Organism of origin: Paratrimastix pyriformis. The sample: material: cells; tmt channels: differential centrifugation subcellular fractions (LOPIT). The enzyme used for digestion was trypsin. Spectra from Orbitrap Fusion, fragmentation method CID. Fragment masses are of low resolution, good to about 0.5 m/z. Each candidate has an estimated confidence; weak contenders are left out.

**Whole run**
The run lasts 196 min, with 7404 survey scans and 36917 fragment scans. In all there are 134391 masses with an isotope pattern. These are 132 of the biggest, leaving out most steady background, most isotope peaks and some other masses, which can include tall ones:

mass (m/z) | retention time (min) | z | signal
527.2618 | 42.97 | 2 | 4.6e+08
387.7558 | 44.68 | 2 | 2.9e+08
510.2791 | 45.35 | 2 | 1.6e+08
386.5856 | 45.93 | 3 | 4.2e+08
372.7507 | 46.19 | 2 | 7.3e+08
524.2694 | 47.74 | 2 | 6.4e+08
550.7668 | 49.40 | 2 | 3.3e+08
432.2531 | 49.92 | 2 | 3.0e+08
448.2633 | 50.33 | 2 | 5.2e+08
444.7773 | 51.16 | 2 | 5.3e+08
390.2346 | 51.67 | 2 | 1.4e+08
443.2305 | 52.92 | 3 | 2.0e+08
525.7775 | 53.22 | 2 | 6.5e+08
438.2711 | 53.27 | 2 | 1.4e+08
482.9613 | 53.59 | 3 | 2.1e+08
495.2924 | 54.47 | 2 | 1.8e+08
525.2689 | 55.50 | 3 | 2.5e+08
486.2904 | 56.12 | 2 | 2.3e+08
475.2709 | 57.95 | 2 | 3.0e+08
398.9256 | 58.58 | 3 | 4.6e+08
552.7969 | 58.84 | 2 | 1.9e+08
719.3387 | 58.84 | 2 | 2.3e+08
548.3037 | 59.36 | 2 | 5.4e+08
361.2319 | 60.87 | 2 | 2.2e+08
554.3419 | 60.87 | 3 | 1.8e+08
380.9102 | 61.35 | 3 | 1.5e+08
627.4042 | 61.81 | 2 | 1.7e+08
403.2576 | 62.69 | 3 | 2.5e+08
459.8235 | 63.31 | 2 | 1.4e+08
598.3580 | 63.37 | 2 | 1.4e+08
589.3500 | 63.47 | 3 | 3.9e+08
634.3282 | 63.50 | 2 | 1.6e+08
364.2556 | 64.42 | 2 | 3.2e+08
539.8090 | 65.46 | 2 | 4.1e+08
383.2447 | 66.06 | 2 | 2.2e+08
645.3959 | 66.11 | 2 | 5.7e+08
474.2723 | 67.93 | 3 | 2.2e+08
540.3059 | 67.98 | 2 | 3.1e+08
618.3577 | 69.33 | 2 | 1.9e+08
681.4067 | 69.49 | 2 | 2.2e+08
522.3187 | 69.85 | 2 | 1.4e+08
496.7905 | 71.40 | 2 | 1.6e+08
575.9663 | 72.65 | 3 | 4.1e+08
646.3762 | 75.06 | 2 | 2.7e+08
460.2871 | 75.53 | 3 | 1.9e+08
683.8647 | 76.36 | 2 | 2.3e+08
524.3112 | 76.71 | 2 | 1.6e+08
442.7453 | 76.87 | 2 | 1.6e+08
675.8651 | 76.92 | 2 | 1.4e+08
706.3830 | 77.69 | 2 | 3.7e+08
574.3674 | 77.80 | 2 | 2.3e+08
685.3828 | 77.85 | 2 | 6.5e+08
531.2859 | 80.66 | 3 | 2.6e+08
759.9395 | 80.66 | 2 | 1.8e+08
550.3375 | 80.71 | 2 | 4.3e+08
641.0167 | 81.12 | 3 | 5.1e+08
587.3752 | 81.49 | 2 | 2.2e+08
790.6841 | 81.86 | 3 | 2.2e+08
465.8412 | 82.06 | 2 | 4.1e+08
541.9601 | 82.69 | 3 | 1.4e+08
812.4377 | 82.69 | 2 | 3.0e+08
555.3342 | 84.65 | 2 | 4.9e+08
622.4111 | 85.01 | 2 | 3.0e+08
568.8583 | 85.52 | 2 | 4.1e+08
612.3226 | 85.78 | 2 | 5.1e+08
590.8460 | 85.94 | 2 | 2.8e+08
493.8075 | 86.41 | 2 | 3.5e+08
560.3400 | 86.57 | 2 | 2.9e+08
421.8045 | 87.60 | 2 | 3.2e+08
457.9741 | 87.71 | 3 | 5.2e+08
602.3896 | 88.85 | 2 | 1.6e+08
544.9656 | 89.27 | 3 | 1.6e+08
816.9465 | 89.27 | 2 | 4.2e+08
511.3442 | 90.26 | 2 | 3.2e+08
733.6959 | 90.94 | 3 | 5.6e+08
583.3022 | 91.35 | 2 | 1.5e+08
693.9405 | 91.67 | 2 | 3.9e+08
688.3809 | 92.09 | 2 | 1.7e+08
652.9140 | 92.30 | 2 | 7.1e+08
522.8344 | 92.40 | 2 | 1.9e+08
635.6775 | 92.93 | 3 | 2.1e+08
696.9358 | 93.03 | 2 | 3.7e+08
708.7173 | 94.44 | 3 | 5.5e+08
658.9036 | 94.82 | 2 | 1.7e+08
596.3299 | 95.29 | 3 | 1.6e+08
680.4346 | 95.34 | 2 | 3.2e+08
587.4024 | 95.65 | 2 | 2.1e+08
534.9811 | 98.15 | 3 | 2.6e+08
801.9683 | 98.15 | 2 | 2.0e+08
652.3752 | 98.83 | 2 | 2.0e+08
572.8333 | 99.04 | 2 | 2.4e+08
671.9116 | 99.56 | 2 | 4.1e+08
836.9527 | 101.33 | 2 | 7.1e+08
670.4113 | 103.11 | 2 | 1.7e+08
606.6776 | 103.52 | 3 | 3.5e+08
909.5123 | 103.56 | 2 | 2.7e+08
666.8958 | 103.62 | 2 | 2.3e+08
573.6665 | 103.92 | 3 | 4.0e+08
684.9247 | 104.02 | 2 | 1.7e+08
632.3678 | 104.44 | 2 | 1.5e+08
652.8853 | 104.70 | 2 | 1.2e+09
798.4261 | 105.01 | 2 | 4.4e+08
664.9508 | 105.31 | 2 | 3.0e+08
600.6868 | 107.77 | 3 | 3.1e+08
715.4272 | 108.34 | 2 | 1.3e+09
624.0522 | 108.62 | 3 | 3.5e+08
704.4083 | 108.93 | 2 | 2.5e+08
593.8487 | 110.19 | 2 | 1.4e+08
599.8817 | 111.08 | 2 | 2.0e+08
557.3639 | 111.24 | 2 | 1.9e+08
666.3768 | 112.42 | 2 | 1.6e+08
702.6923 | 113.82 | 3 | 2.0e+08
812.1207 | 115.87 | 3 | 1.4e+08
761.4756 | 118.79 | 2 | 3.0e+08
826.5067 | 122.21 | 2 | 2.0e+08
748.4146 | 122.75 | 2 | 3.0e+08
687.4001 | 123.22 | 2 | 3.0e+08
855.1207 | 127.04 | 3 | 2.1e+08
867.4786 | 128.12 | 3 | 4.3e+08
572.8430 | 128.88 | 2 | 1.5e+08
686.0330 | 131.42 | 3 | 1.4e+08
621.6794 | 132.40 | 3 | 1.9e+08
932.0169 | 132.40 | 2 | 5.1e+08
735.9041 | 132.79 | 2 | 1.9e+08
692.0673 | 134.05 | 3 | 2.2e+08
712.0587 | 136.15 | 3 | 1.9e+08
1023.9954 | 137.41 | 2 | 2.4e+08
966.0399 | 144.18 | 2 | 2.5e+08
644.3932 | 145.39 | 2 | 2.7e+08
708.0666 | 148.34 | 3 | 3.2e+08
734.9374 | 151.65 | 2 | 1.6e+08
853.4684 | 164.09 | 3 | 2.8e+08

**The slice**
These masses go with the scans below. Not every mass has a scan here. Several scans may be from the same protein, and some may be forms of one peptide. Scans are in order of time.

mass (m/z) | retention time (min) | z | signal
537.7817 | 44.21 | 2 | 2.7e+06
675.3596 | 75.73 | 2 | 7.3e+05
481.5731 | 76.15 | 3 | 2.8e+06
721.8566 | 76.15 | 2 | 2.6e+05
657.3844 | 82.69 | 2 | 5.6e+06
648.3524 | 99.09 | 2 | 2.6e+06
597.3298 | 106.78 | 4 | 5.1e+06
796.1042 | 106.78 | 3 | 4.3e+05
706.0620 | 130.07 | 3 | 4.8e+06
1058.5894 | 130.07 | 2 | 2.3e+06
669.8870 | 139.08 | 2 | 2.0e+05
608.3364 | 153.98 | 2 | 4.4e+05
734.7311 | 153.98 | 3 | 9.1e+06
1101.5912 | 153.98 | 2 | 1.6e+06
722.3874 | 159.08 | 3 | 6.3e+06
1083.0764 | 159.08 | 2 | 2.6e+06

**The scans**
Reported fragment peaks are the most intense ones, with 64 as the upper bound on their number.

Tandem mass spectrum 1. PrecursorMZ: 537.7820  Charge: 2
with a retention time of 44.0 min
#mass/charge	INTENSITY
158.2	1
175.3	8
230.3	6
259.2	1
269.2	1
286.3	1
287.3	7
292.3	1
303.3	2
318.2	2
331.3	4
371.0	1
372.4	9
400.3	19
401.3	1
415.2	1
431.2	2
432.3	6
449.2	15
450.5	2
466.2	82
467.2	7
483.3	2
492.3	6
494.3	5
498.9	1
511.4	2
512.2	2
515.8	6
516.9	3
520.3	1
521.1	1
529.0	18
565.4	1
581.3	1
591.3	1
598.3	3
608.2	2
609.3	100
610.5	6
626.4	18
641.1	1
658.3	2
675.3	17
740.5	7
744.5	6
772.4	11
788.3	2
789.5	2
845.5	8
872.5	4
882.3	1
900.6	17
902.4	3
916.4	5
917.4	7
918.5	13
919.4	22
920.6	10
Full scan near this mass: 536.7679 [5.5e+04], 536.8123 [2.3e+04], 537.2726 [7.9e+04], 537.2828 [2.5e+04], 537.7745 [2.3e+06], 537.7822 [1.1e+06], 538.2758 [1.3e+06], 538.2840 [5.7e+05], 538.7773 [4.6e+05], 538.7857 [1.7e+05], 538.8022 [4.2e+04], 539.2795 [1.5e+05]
Peptide call: [TMT6plex]-GLPENC[Carbamidomethyl]R, 95%
Source protein: Xaa-Pro dipeptidase (PAPYR_15, A0ABQ8V168)
Peak assignments: y1 = 175.3, y3 = 449.2, y5 = 675.3, b1 = 287.3, b2 = 400.3, b4 = 626.4, b5 = 740.5, b6 = 900.6, y3-NH3 = 432.3, a2 = 372.4, a4 = 598.3, a6 = 872.5, p-H2O++ = 529.0, b2 M+1 = 401.3

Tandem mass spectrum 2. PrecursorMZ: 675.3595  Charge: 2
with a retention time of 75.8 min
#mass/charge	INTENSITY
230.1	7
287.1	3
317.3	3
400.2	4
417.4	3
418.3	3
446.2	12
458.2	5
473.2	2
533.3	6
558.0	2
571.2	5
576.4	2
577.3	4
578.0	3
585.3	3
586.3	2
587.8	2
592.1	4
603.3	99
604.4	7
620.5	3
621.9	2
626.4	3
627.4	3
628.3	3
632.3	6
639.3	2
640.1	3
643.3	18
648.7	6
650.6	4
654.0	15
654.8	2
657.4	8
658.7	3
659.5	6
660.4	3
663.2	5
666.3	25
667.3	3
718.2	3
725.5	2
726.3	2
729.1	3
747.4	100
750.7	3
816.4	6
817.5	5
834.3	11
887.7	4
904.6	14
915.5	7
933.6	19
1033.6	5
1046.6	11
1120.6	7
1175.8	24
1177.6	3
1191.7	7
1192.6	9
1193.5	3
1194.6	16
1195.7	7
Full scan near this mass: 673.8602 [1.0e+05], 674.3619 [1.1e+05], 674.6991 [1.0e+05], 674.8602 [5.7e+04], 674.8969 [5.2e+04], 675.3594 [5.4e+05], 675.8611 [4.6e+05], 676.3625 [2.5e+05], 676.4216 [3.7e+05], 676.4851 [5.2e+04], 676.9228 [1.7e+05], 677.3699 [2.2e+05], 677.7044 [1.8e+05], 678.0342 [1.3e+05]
Peptide call: [TMT6plex]-SESVDSVLER, 99%
Source protein: CBL-interacting protein kinase 23 (PAPYR_619, A0ABQ8UU28)
Peak assignments: y3 = 417.4, y5 = 603.3, y8 = 904.6, y9 = 1033.6, b1 = 317.3, b2 = 446.2, b3 = 533.3, b4 = 632.3, b5 = 747.4, b6 = 834.3, b7 = 933.6, b8 = 1046.6, b9 = 1175.8, y2-NH3 = 287.1, b6-H2O = 816.4, b7-H2O = 915.5, p-H2O++ = 666.3

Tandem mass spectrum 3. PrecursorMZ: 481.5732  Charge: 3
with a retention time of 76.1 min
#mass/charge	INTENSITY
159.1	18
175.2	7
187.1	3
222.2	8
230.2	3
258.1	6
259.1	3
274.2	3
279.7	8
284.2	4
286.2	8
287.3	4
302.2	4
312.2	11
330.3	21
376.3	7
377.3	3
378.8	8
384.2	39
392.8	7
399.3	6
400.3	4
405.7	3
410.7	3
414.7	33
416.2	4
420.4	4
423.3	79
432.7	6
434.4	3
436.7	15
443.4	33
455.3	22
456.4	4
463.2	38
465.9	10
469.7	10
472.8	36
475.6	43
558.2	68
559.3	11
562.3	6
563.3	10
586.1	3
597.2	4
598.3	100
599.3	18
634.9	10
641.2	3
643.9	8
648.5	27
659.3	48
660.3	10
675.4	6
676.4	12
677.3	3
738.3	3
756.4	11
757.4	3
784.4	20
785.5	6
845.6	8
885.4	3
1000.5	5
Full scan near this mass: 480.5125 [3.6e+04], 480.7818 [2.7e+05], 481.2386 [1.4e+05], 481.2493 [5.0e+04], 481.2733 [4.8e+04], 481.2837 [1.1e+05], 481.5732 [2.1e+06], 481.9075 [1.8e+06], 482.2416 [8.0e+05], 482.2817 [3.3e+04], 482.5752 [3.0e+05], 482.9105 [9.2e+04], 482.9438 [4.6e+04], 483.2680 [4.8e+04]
Peptide call: [TMT6plex]-PGVDWTDMHR, 99%
Source protein: Xaa-Pro dipeptidase (PAPYR_15, A0ABQ8V168)
Peak assignments: y1 = 175.2, y2 = 312.2, y3++ = 222.2, y4 = 558.2, y4++ = 279.7, y5 = 659.3, y5++ = 330.3, y6++ = 423.3, b2 = 384.2, b4 = 598.3, b5 = 784.4, b5++ = 392.8, b6 = 885.4, b6++ = 443.4, b7 = 1000.5, b9++ = 634.9, y5-H2O = 641.2, a3 = 455.3, a5 = 756.4, p-H2O+++ = 475.6, imm W = 159.1, y4 M+1 = 559.3, b4 M+1 = 599.3, y5 M+1 = 660.3, b5 M+1 = 785.5

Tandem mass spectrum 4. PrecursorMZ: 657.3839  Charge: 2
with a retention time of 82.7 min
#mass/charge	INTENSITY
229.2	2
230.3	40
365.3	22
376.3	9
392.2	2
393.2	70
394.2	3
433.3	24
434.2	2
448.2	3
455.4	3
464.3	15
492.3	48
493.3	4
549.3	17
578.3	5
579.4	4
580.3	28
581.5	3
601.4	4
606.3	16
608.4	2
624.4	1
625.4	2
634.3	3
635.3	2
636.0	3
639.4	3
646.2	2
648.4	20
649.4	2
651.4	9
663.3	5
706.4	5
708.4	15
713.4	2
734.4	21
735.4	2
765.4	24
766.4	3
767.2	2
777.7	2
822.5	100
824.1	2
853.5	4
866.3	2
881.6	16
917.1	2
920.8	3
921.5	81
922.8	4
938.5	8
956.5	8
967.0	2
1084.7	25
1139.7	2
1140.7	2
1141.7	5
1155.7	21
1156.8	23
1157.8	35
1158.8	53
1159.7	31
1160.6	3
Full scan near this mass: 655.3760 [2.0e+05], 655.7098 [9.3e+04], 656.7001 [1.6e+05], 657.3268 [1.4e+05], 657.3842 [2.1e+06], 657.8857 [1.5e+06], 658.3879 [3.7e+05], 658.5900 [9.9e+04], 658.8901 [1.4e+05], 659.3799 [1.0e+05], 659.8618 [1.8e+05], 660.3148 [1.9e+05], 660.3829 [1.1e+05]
Peptide call: [TMT6plex]-YVGGGAFGK[TMT6plex], 99%
Source protein: CBL-interacting protein kinase 23 (PAPYR_619, A0ABQ8UU28)
Peak assignments: y1 = 376.3, y2 = 433.3, y3 = 580.3, y4 = 651.4, y5 = 708.4, y6 = 765.4, y7 = 822.5, y8 = 921.5, b1 = 393.2, b2 = 492.3, b3 = 549.3, b4 = 606.3, b5 = 663.3, b6 = 734.4, b7 = 881.6, b8 = 938.5, y4-NH3 = 634.3, a1 = 365.3, a2 = 464.3, a4 = 578.3, a6 = 706.4, a7 = 853.5, p-H2O++ = 648.4, b1 M+1 = 394.2, y2 M+1 = 434.2, b2 M+1 = 493.3, y3 M+1 = 581.5, b6 M+1 = 735.4, y6 M+1 = 766.4

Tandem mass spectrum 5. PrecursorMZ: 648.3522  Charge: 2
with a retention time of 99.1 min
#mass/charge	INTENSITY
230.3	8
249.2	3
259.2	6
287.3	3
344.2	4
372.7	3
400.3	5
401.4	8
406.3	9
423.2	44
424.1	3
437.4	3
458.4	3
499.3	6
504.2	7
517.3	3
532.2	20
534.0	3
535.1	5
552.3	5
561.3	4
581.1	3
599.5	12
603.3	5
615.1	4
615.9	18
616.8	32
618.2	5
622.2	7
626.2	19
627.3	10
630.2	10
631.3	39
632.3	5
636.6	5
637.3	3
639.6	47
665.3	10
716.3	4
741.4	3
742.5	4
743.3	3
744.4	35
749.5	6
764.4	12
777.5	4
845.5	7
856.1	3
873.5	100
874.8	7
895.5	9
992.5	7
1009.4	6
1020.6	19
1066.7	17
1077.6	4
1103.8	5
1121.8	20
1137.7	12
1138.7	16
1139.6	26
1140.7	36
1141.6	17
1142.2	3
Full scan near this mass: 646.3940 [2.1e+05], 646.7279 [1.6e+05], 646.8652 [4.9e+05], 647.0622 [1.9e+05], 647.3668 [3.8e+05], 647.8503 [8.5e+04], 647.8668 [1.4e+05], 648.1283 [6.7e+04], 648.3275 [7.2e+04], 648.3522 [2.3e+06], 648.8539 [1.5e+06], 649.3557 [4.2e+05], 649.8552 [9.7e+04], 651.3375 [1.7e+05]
Peptide call: [TMT6plex]-GNMVLEFTR, 99%
Source protein: CBL-interacting protein kinase 23 (PAPYR_619, A0ABQ8UU28)
Peak assignments: y3 = 423.2, y4 = 552.3, y5 = 665.3, y6 = 764.4, y7 = 895.5, b1 = 287.3, b2 = 401.4, b3 = 532.2, b4 = 631.3, b5 = 744.4, b6 = 873.5, b7 = 1020.6, y3-NH3 = 406.3, a4 = 603.3, a6 = 845.5, p-H2O++ = 639.6, y3 M+1 = 424.1, b4 M+1 = 632.3

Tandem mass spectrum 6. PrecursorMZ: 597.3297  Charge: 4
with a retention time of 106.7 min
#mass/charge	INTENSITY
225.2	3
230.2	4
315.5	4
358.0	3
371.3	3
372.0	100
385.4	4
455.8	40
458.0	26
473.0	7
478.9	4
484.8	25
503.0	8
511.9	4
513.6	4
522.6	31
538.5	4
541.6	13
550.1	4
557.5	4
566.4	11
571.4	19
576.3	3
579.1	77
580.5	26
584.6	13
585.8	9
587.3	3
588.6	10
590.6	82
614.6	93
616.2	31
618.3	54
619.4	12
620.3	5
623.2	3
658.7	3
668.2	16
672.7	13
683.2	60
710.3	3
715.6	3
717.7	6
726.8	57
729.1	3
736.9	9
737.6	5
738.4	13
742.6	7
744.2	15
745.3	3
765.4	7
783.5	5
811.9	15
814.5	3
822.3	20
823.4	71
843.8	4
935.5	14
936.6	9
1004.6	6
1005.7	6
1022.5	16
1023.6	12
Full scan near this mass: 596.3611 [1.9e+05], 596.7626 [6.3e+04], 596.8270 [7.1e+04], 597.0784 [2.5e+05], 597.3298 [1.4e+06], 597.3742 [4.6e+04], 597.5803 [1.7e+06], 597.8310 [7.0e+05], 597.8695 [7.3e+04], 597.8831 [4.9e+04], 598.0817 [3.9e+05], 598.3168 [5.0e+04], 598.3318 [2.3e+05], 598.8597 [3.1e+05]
Peptide call: [TMT6plex]-IC[Carbamidomethyl]DFGLSHAIEGDK[TMT6plex]PLR, 99%
Source protein: CBL-interacting protein kinase 23 (PAPYR_619, A0ABQ8UU28)
Peak assignments: y3 = 385.4, y4 = 742.6, y4++ = 372.0, y6++ = 458.0, y8++ = 579.1, y9++ = 614.6, y10++ = 683.2, y10+++ = 455.8, y11++ = 726.8, y11+++ = 484.8, y13++ = 811.9, y13+++ = 541.6, y14+++ = 590.6, b3 = 618.3, b5 = 822.3, b6 = 935.5, b8++ = 580.5, b9++ = 616.2, b10++ = 672.7, b11++ = 736.9, b13++ = 823.4, b14+++ = 668.2, b16+++ = 738.4, b7-H2O = 1004.6, b8-H2O++ = 571.4, y12+++ or y7++ = 522.6, b7 or y16++ = 1022.5, b3 M+1 = 619.4, b6 M+1 = 936.6

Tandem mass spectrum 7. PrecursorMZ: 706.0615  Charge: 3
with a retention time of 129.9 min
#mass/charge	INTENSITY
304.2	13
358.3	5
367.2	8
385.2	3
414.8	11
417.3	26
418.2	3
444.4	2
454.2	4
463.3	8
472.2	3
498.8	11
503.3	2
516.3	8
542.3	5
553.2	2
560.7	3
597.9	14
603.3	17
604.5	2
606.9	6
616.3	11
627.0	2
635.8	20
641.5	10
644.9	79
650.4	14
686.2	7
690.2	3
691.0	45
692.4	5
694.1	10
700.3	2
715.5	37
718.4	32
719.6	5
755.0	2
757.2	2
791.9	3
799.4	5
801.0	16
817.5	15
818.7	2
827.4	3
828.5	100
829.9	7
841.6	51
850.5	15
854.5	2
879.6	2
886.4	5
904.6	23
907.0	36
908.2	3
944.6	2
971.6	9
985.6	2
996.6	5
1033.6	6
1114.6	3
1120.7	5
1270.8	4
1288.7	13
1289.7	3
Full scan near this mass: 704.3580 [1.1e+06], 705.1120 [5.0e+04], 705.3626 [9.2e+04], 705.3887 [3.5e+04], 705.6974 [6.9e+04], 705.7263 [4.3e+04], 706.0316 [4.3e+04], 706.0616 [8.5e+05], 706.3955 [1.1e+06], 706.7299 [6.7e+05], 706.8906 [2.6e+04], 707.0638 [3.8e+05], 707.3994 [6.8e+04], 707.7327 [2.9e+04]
Against scan 2, the neutral mass is about 766.46 Da heavier. Recurring here: scan 2's y3, y5, y8 and y9.
Peptide call: [TMT6plex]-ATTLVLPASESVDSVLER, 99%
Source protein: CBL-interacting protein kinase 23 (PAPYR_619, A0ABQ8UU28)
Peak assignments: y2 = 304.2, y3 = 417.3, y4 = 516.3, y5 = 603.3, y6 = 718.4, y7 = 817.5, y8 = 904.6, y9 = 1033.6, y10 = 1120.7, y12 = 1288.7, y12++ = 644.9, b3 = 503.3, b4 = 616.3, b5 = 715.5, b6 = 828.5, b6++ = 414.8, b7++ = 463.3, b8 = 996.6, b10++ = 606.9, b11++ = 650.4, b14++ = 801.0, b15++ = 850.5, b16++ = 907.0, b17++ = 971.6, y7-H2O = 799.4, y12-H2O++ = 635.8, y13-H2O++ = 692.4, b10-H2O++ = 597.9, b11-H2O++ = 641.5, b12-H2O++ = 691.0, b15-H2O++ = 841.6, y3 M+1 = 418.2, y7 M+1 = 818.7, y12 M+1 = 1289.7

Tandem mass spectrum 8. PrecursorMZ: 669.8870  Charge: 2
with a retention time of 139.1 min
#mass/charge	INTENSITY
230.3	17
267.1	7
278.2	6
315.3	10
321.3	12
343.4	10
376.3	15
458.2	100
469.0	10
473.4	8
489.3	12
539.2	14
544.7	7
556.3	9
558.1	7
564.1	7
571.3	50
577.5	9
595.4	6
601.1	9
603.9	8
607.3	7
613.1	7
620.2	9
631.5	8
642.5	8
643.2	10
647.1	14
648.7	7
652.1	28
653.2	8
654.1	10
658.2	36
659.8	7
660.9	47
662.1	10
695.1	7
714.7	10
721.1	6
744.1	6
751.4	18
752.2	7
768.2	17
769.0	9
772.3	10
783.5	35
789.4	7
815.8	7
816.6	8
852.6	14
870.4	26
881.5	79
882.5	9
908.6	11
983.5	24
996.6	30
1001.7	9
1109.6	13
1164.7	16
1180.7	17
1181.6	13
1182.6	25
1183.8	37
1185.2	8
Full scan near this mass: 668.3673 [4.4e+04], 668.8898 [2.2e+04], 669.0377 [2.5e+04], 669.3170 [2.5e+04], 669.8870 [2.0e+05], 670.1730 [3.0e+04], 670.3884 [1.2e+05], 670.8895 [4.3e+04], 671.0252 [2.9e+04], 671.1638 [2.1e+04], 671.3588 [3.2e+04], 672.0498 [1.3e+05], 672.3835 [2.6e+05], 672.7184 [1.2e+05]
Peptide call: [TMT6plex]-LDLVISMYR, 99%
Source protein: CBL-interacting protein kinase 23 (PAPYR_619, A0ABQ8UU28)
Peak assignments: y3 = 469.0, y4 = 556.3, y6 = 768.2, y7 = 881.5, y8 = 996.6, b1 = 343.4, b2 = 458.2, b3 = 571.3, b5 = 783.5, b6 = 870.4, b7 = 1001.7, b8 = 1164.7, y4-NH3 = 539.2, y6-NH3 = 751.4, b6-H2O = 852.6, b7-H2O = 983.5, a1 = 315.3, a4 = 642.5, p-H2O++ = 660.9, y6 M+1 = 769.0, y7 M+1 = 882.5

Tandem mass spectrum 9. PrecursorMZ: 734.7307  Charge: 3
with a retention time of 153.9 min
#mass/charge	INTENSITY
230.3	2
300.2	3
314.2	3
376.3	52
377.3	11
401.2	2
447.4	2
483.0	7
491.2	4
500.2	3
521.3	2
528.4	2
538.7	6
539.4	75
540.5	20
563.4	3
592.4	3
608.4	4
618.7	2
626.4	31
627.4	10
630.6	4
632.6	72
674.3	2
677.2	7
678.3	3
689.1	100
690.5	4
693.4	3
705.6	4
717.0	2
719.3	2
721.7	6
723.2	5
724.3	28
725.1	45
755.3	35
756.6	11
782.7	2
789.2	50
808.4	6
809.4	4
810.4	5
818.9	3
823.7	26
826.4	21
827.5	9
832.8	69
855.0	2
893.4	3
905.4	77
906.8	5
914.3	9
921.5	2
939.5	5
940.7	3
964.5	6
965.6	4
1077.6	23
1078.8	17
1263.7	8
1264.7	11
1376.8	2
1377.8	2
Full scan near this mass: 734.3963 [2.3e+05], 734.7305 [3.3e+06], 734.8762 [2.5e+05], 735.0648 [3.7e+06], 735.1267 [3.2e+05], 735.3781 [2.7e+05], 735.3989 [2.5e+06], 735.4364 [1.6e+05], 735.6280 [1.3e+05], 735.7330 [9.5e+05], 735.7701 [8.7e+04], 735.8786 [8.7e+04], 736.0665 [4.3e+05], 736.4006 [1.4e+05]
Peptide call: [TMT6plex]-EYELEALWLAESYK[TMT6plex], 99%
Source protein: Xaa-Pro dipeptidase (PAPYR_15, A0ABQ8V168)
Peak assignments: y1 = 376.3, y2 = 539.4, y3 = 626.4, y4 = 755.3, y5 = 826.4, y6 = 939.5, y7++ = 563.4, b5 = 893.4, b6 = 964.5, b7 = 1077.6, b8 = 1263.7, b8++ = 632.6, b9 = 1376.8, b9++ = 689.1, b10++ = 724.3, b11++ = 789.2, b12++ = 832.8, b13++ = 914.3, y2-H2O = 521.3, y3-H2O = 608.4, b12-H2O++ = 823.7, y1 M+1 = 377.3, y2 M+1 = 540.5, y3 M+1 = 627.4, y5 M+1 = 827.5, y6 M+1 = 940.7, b6 M+1 = 965.6, b7 M+1 = 1078.8

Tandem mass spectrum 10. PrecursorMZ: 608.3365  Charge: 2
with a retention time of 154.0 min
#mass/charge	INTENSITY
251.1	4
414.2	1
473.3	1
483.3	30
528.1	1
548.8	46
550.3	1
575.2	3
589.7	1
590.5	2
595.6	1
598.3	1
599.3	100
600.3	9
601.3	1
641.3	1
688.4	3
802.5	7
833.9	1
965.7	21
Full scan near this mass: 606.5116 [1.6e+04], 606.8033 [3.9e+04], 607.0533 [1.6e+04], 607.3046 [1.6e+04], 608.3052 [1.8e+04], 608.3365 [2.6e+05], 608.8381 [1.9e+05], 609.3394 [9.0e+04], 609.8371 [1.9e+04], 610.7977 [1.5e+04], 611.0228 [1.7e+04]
Peptide call: [TMT6plex]-VFVLNYMT, 99%
Source protein: Xaa-Pro dipeptidase (PAPYR_15, A0ABQ8V168)
Peak assignments: y2 = 251.1, y3 = 414.2, b3 = 575.2, b4 = 688.4, b5 = 802.5, b6 = 965.7, p-H2O++ = 599.3

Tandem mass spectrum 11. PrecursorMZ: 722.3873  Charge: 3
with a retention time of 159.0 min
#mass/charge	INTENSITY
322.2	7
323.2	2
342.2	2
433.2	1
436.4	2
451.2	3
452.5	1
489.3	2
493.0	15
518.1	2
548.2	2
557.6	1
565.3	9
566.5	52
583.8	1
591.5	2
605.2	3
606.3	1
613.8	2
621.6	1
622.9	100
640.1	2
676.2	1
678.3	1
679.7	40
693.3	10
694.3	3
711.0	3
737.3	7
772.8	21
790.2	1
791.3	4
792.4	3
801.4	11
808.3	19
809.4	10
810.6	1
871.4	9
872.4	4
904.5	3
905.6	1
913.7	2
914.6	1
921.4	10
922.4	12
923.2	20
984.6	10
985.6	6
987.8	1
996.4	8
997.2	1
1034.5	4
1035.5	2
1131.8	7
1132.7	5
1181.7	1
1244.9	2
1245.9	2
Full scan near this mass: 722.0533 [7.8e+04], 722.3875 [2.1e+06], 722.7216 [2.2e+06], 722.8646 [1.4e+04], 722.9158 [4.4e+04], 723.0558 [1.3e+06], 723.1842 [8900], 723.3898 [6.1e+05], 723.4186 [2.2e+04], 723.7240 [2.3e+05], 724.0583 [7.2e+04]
Peptide call: [TMT6plex]-VLNEGELFLLDAGNEFR, 99%
Source protein: Xaa-Pro dipeptidase (PAPYR_15, A0ABQ8V168)
Peak assignments: y2 = 322.2, y3 = 451.2, y4 = 565.3, y6 = 693.3, y7 = 808.3, y8 = 921.4, y9 = 1034.5, b6 = 871.4, b7 = 984.6, b7++ = 493.0, b8 = 1131.8, b8++ = 566.5, b9 = 1244.9, b9++ = 622.9, b10++ = 679.7, b12++ = 772.8, b13++ = 801.4, b15++ = 922.4, y5-NH3 = 605.2, y7-NH3 = 791.3, y8-NH3 = 904.5, y5-NH3 M+1 = 606.3, y6 M+1 = 694.3, y7-NH3 M+1 = 792.4, y7 M+1 = 809.4, b6 M+1 = 872.4, y8-NH3 M+1 = 905.6, b7 M+1 = 985.6, y9 M+1 = 1035.5, b8 M+1 = 1132.7

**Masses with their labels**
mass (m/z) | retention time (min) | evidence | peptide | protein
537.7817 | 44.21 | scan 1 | [TMT6plex]-GLPENC[Carbamidomethyl]R | Xaa-Pro dipeptidase (A0ABQ8V168)
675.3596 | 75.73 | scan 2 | [TMT6plex]-SESVDSVLER | CBL-interacting protein kinase 23 (A0ABQ8UU28)
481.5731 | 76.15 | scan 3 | [TMT6plex]-PGVDWTDMHR | Xaa-Pro dipeptidase (A0ABQ8V168)
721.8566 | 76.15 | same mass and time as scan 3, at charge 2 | [TMT6plex]-PGVDWTDMHR | Xaa-Pro dipeptidase (A0ABQ8V168)
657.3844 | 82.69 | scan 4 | [TMT6plex]-YVGGGAFGK[TMT6plex] | CBL-interacting protein kinase 23 (A0ABQ8UU28)
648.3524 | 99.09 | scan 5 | [TMT6plex]-GNMVLEFTR | CBL-interacting protein kinase 23 (A0ABQ8UU28)
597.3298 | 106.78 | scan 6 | [TMT6plex]-IC[Carbamidomethyl]DFGLSHAIEGDK[TMT6plex]PLR | CBL-interacting protein kinase 23 (A0ABQ8UU28)
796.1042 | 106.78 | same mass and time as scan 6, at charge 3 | [TMT6plex]-IC[Carbamidomethyl]DFGLSHAIEGDK[TMT6plex]PLR | CBL-interacting protein kinase 23 (A0ABQ8UU28)
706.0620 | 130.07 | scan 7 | [TMT6plex]-ATTLVLPASESVDSVLER | CBL-interacting protein kinase 23 (A0ABQ8UU28)
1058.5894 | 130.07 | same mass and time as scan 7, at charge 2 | [TMT6plex]-ATTLVLPASESVDSVLER | CBL-interacting protein kinase 23 (A0ABQ8UU28)
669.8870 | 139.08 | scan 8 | [TMT6plex]-LDLVISMYR | CBL-interacting protein kinase 23 (A0ABQ8UU28)
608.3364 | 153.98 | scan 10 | [TMT6plex]-VFVLNYMT | Xaa-Pro dipeptidase (A0ABQ8V168)
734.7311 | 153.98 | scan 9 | [TMT6plex]-EYELEALWLAESYK[TMT6plex] | Xaa-Pro dipeptidase (A0ABQ8V168)
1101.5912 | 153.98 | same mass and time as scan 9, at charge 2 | [TMT6plex]-EYELEALWLAESYK[TMT6plex] | Xaa-Pro dipeptidase (A0ABQ8V168)
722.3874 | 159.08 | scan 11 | [TMT6plex]-VLNEGELFLLDAGNEFR | Xaa-Pro dipeptidase (A0ABQ8V168)
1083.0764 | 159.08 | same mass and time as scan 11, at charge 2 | [TMT6plex]-VLNEGELFLLDAGNEFR | Xaa-Pro dipeptidase (A0ABQ8V168)

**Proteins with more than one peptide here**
- Scans 1, 3, 9, 10 and 11: 5 peptides of Xaa-Pro dipeptidase (PAPYR_15, A0ABQ8V168). These scans cover residues 56-62, 154-161, 224-237, 269-285 and 325-334 of its 488 residues.
- Scans 2, 4, 5, 6, 7 and 8: 6 peptides of CBL-interacting protein kinase 23 (PAPYR_619, A0ABQ8UU28). These scans cover residues 194-202, 323-339, 529-546, 581-589 and 593-601 of its 621 residues.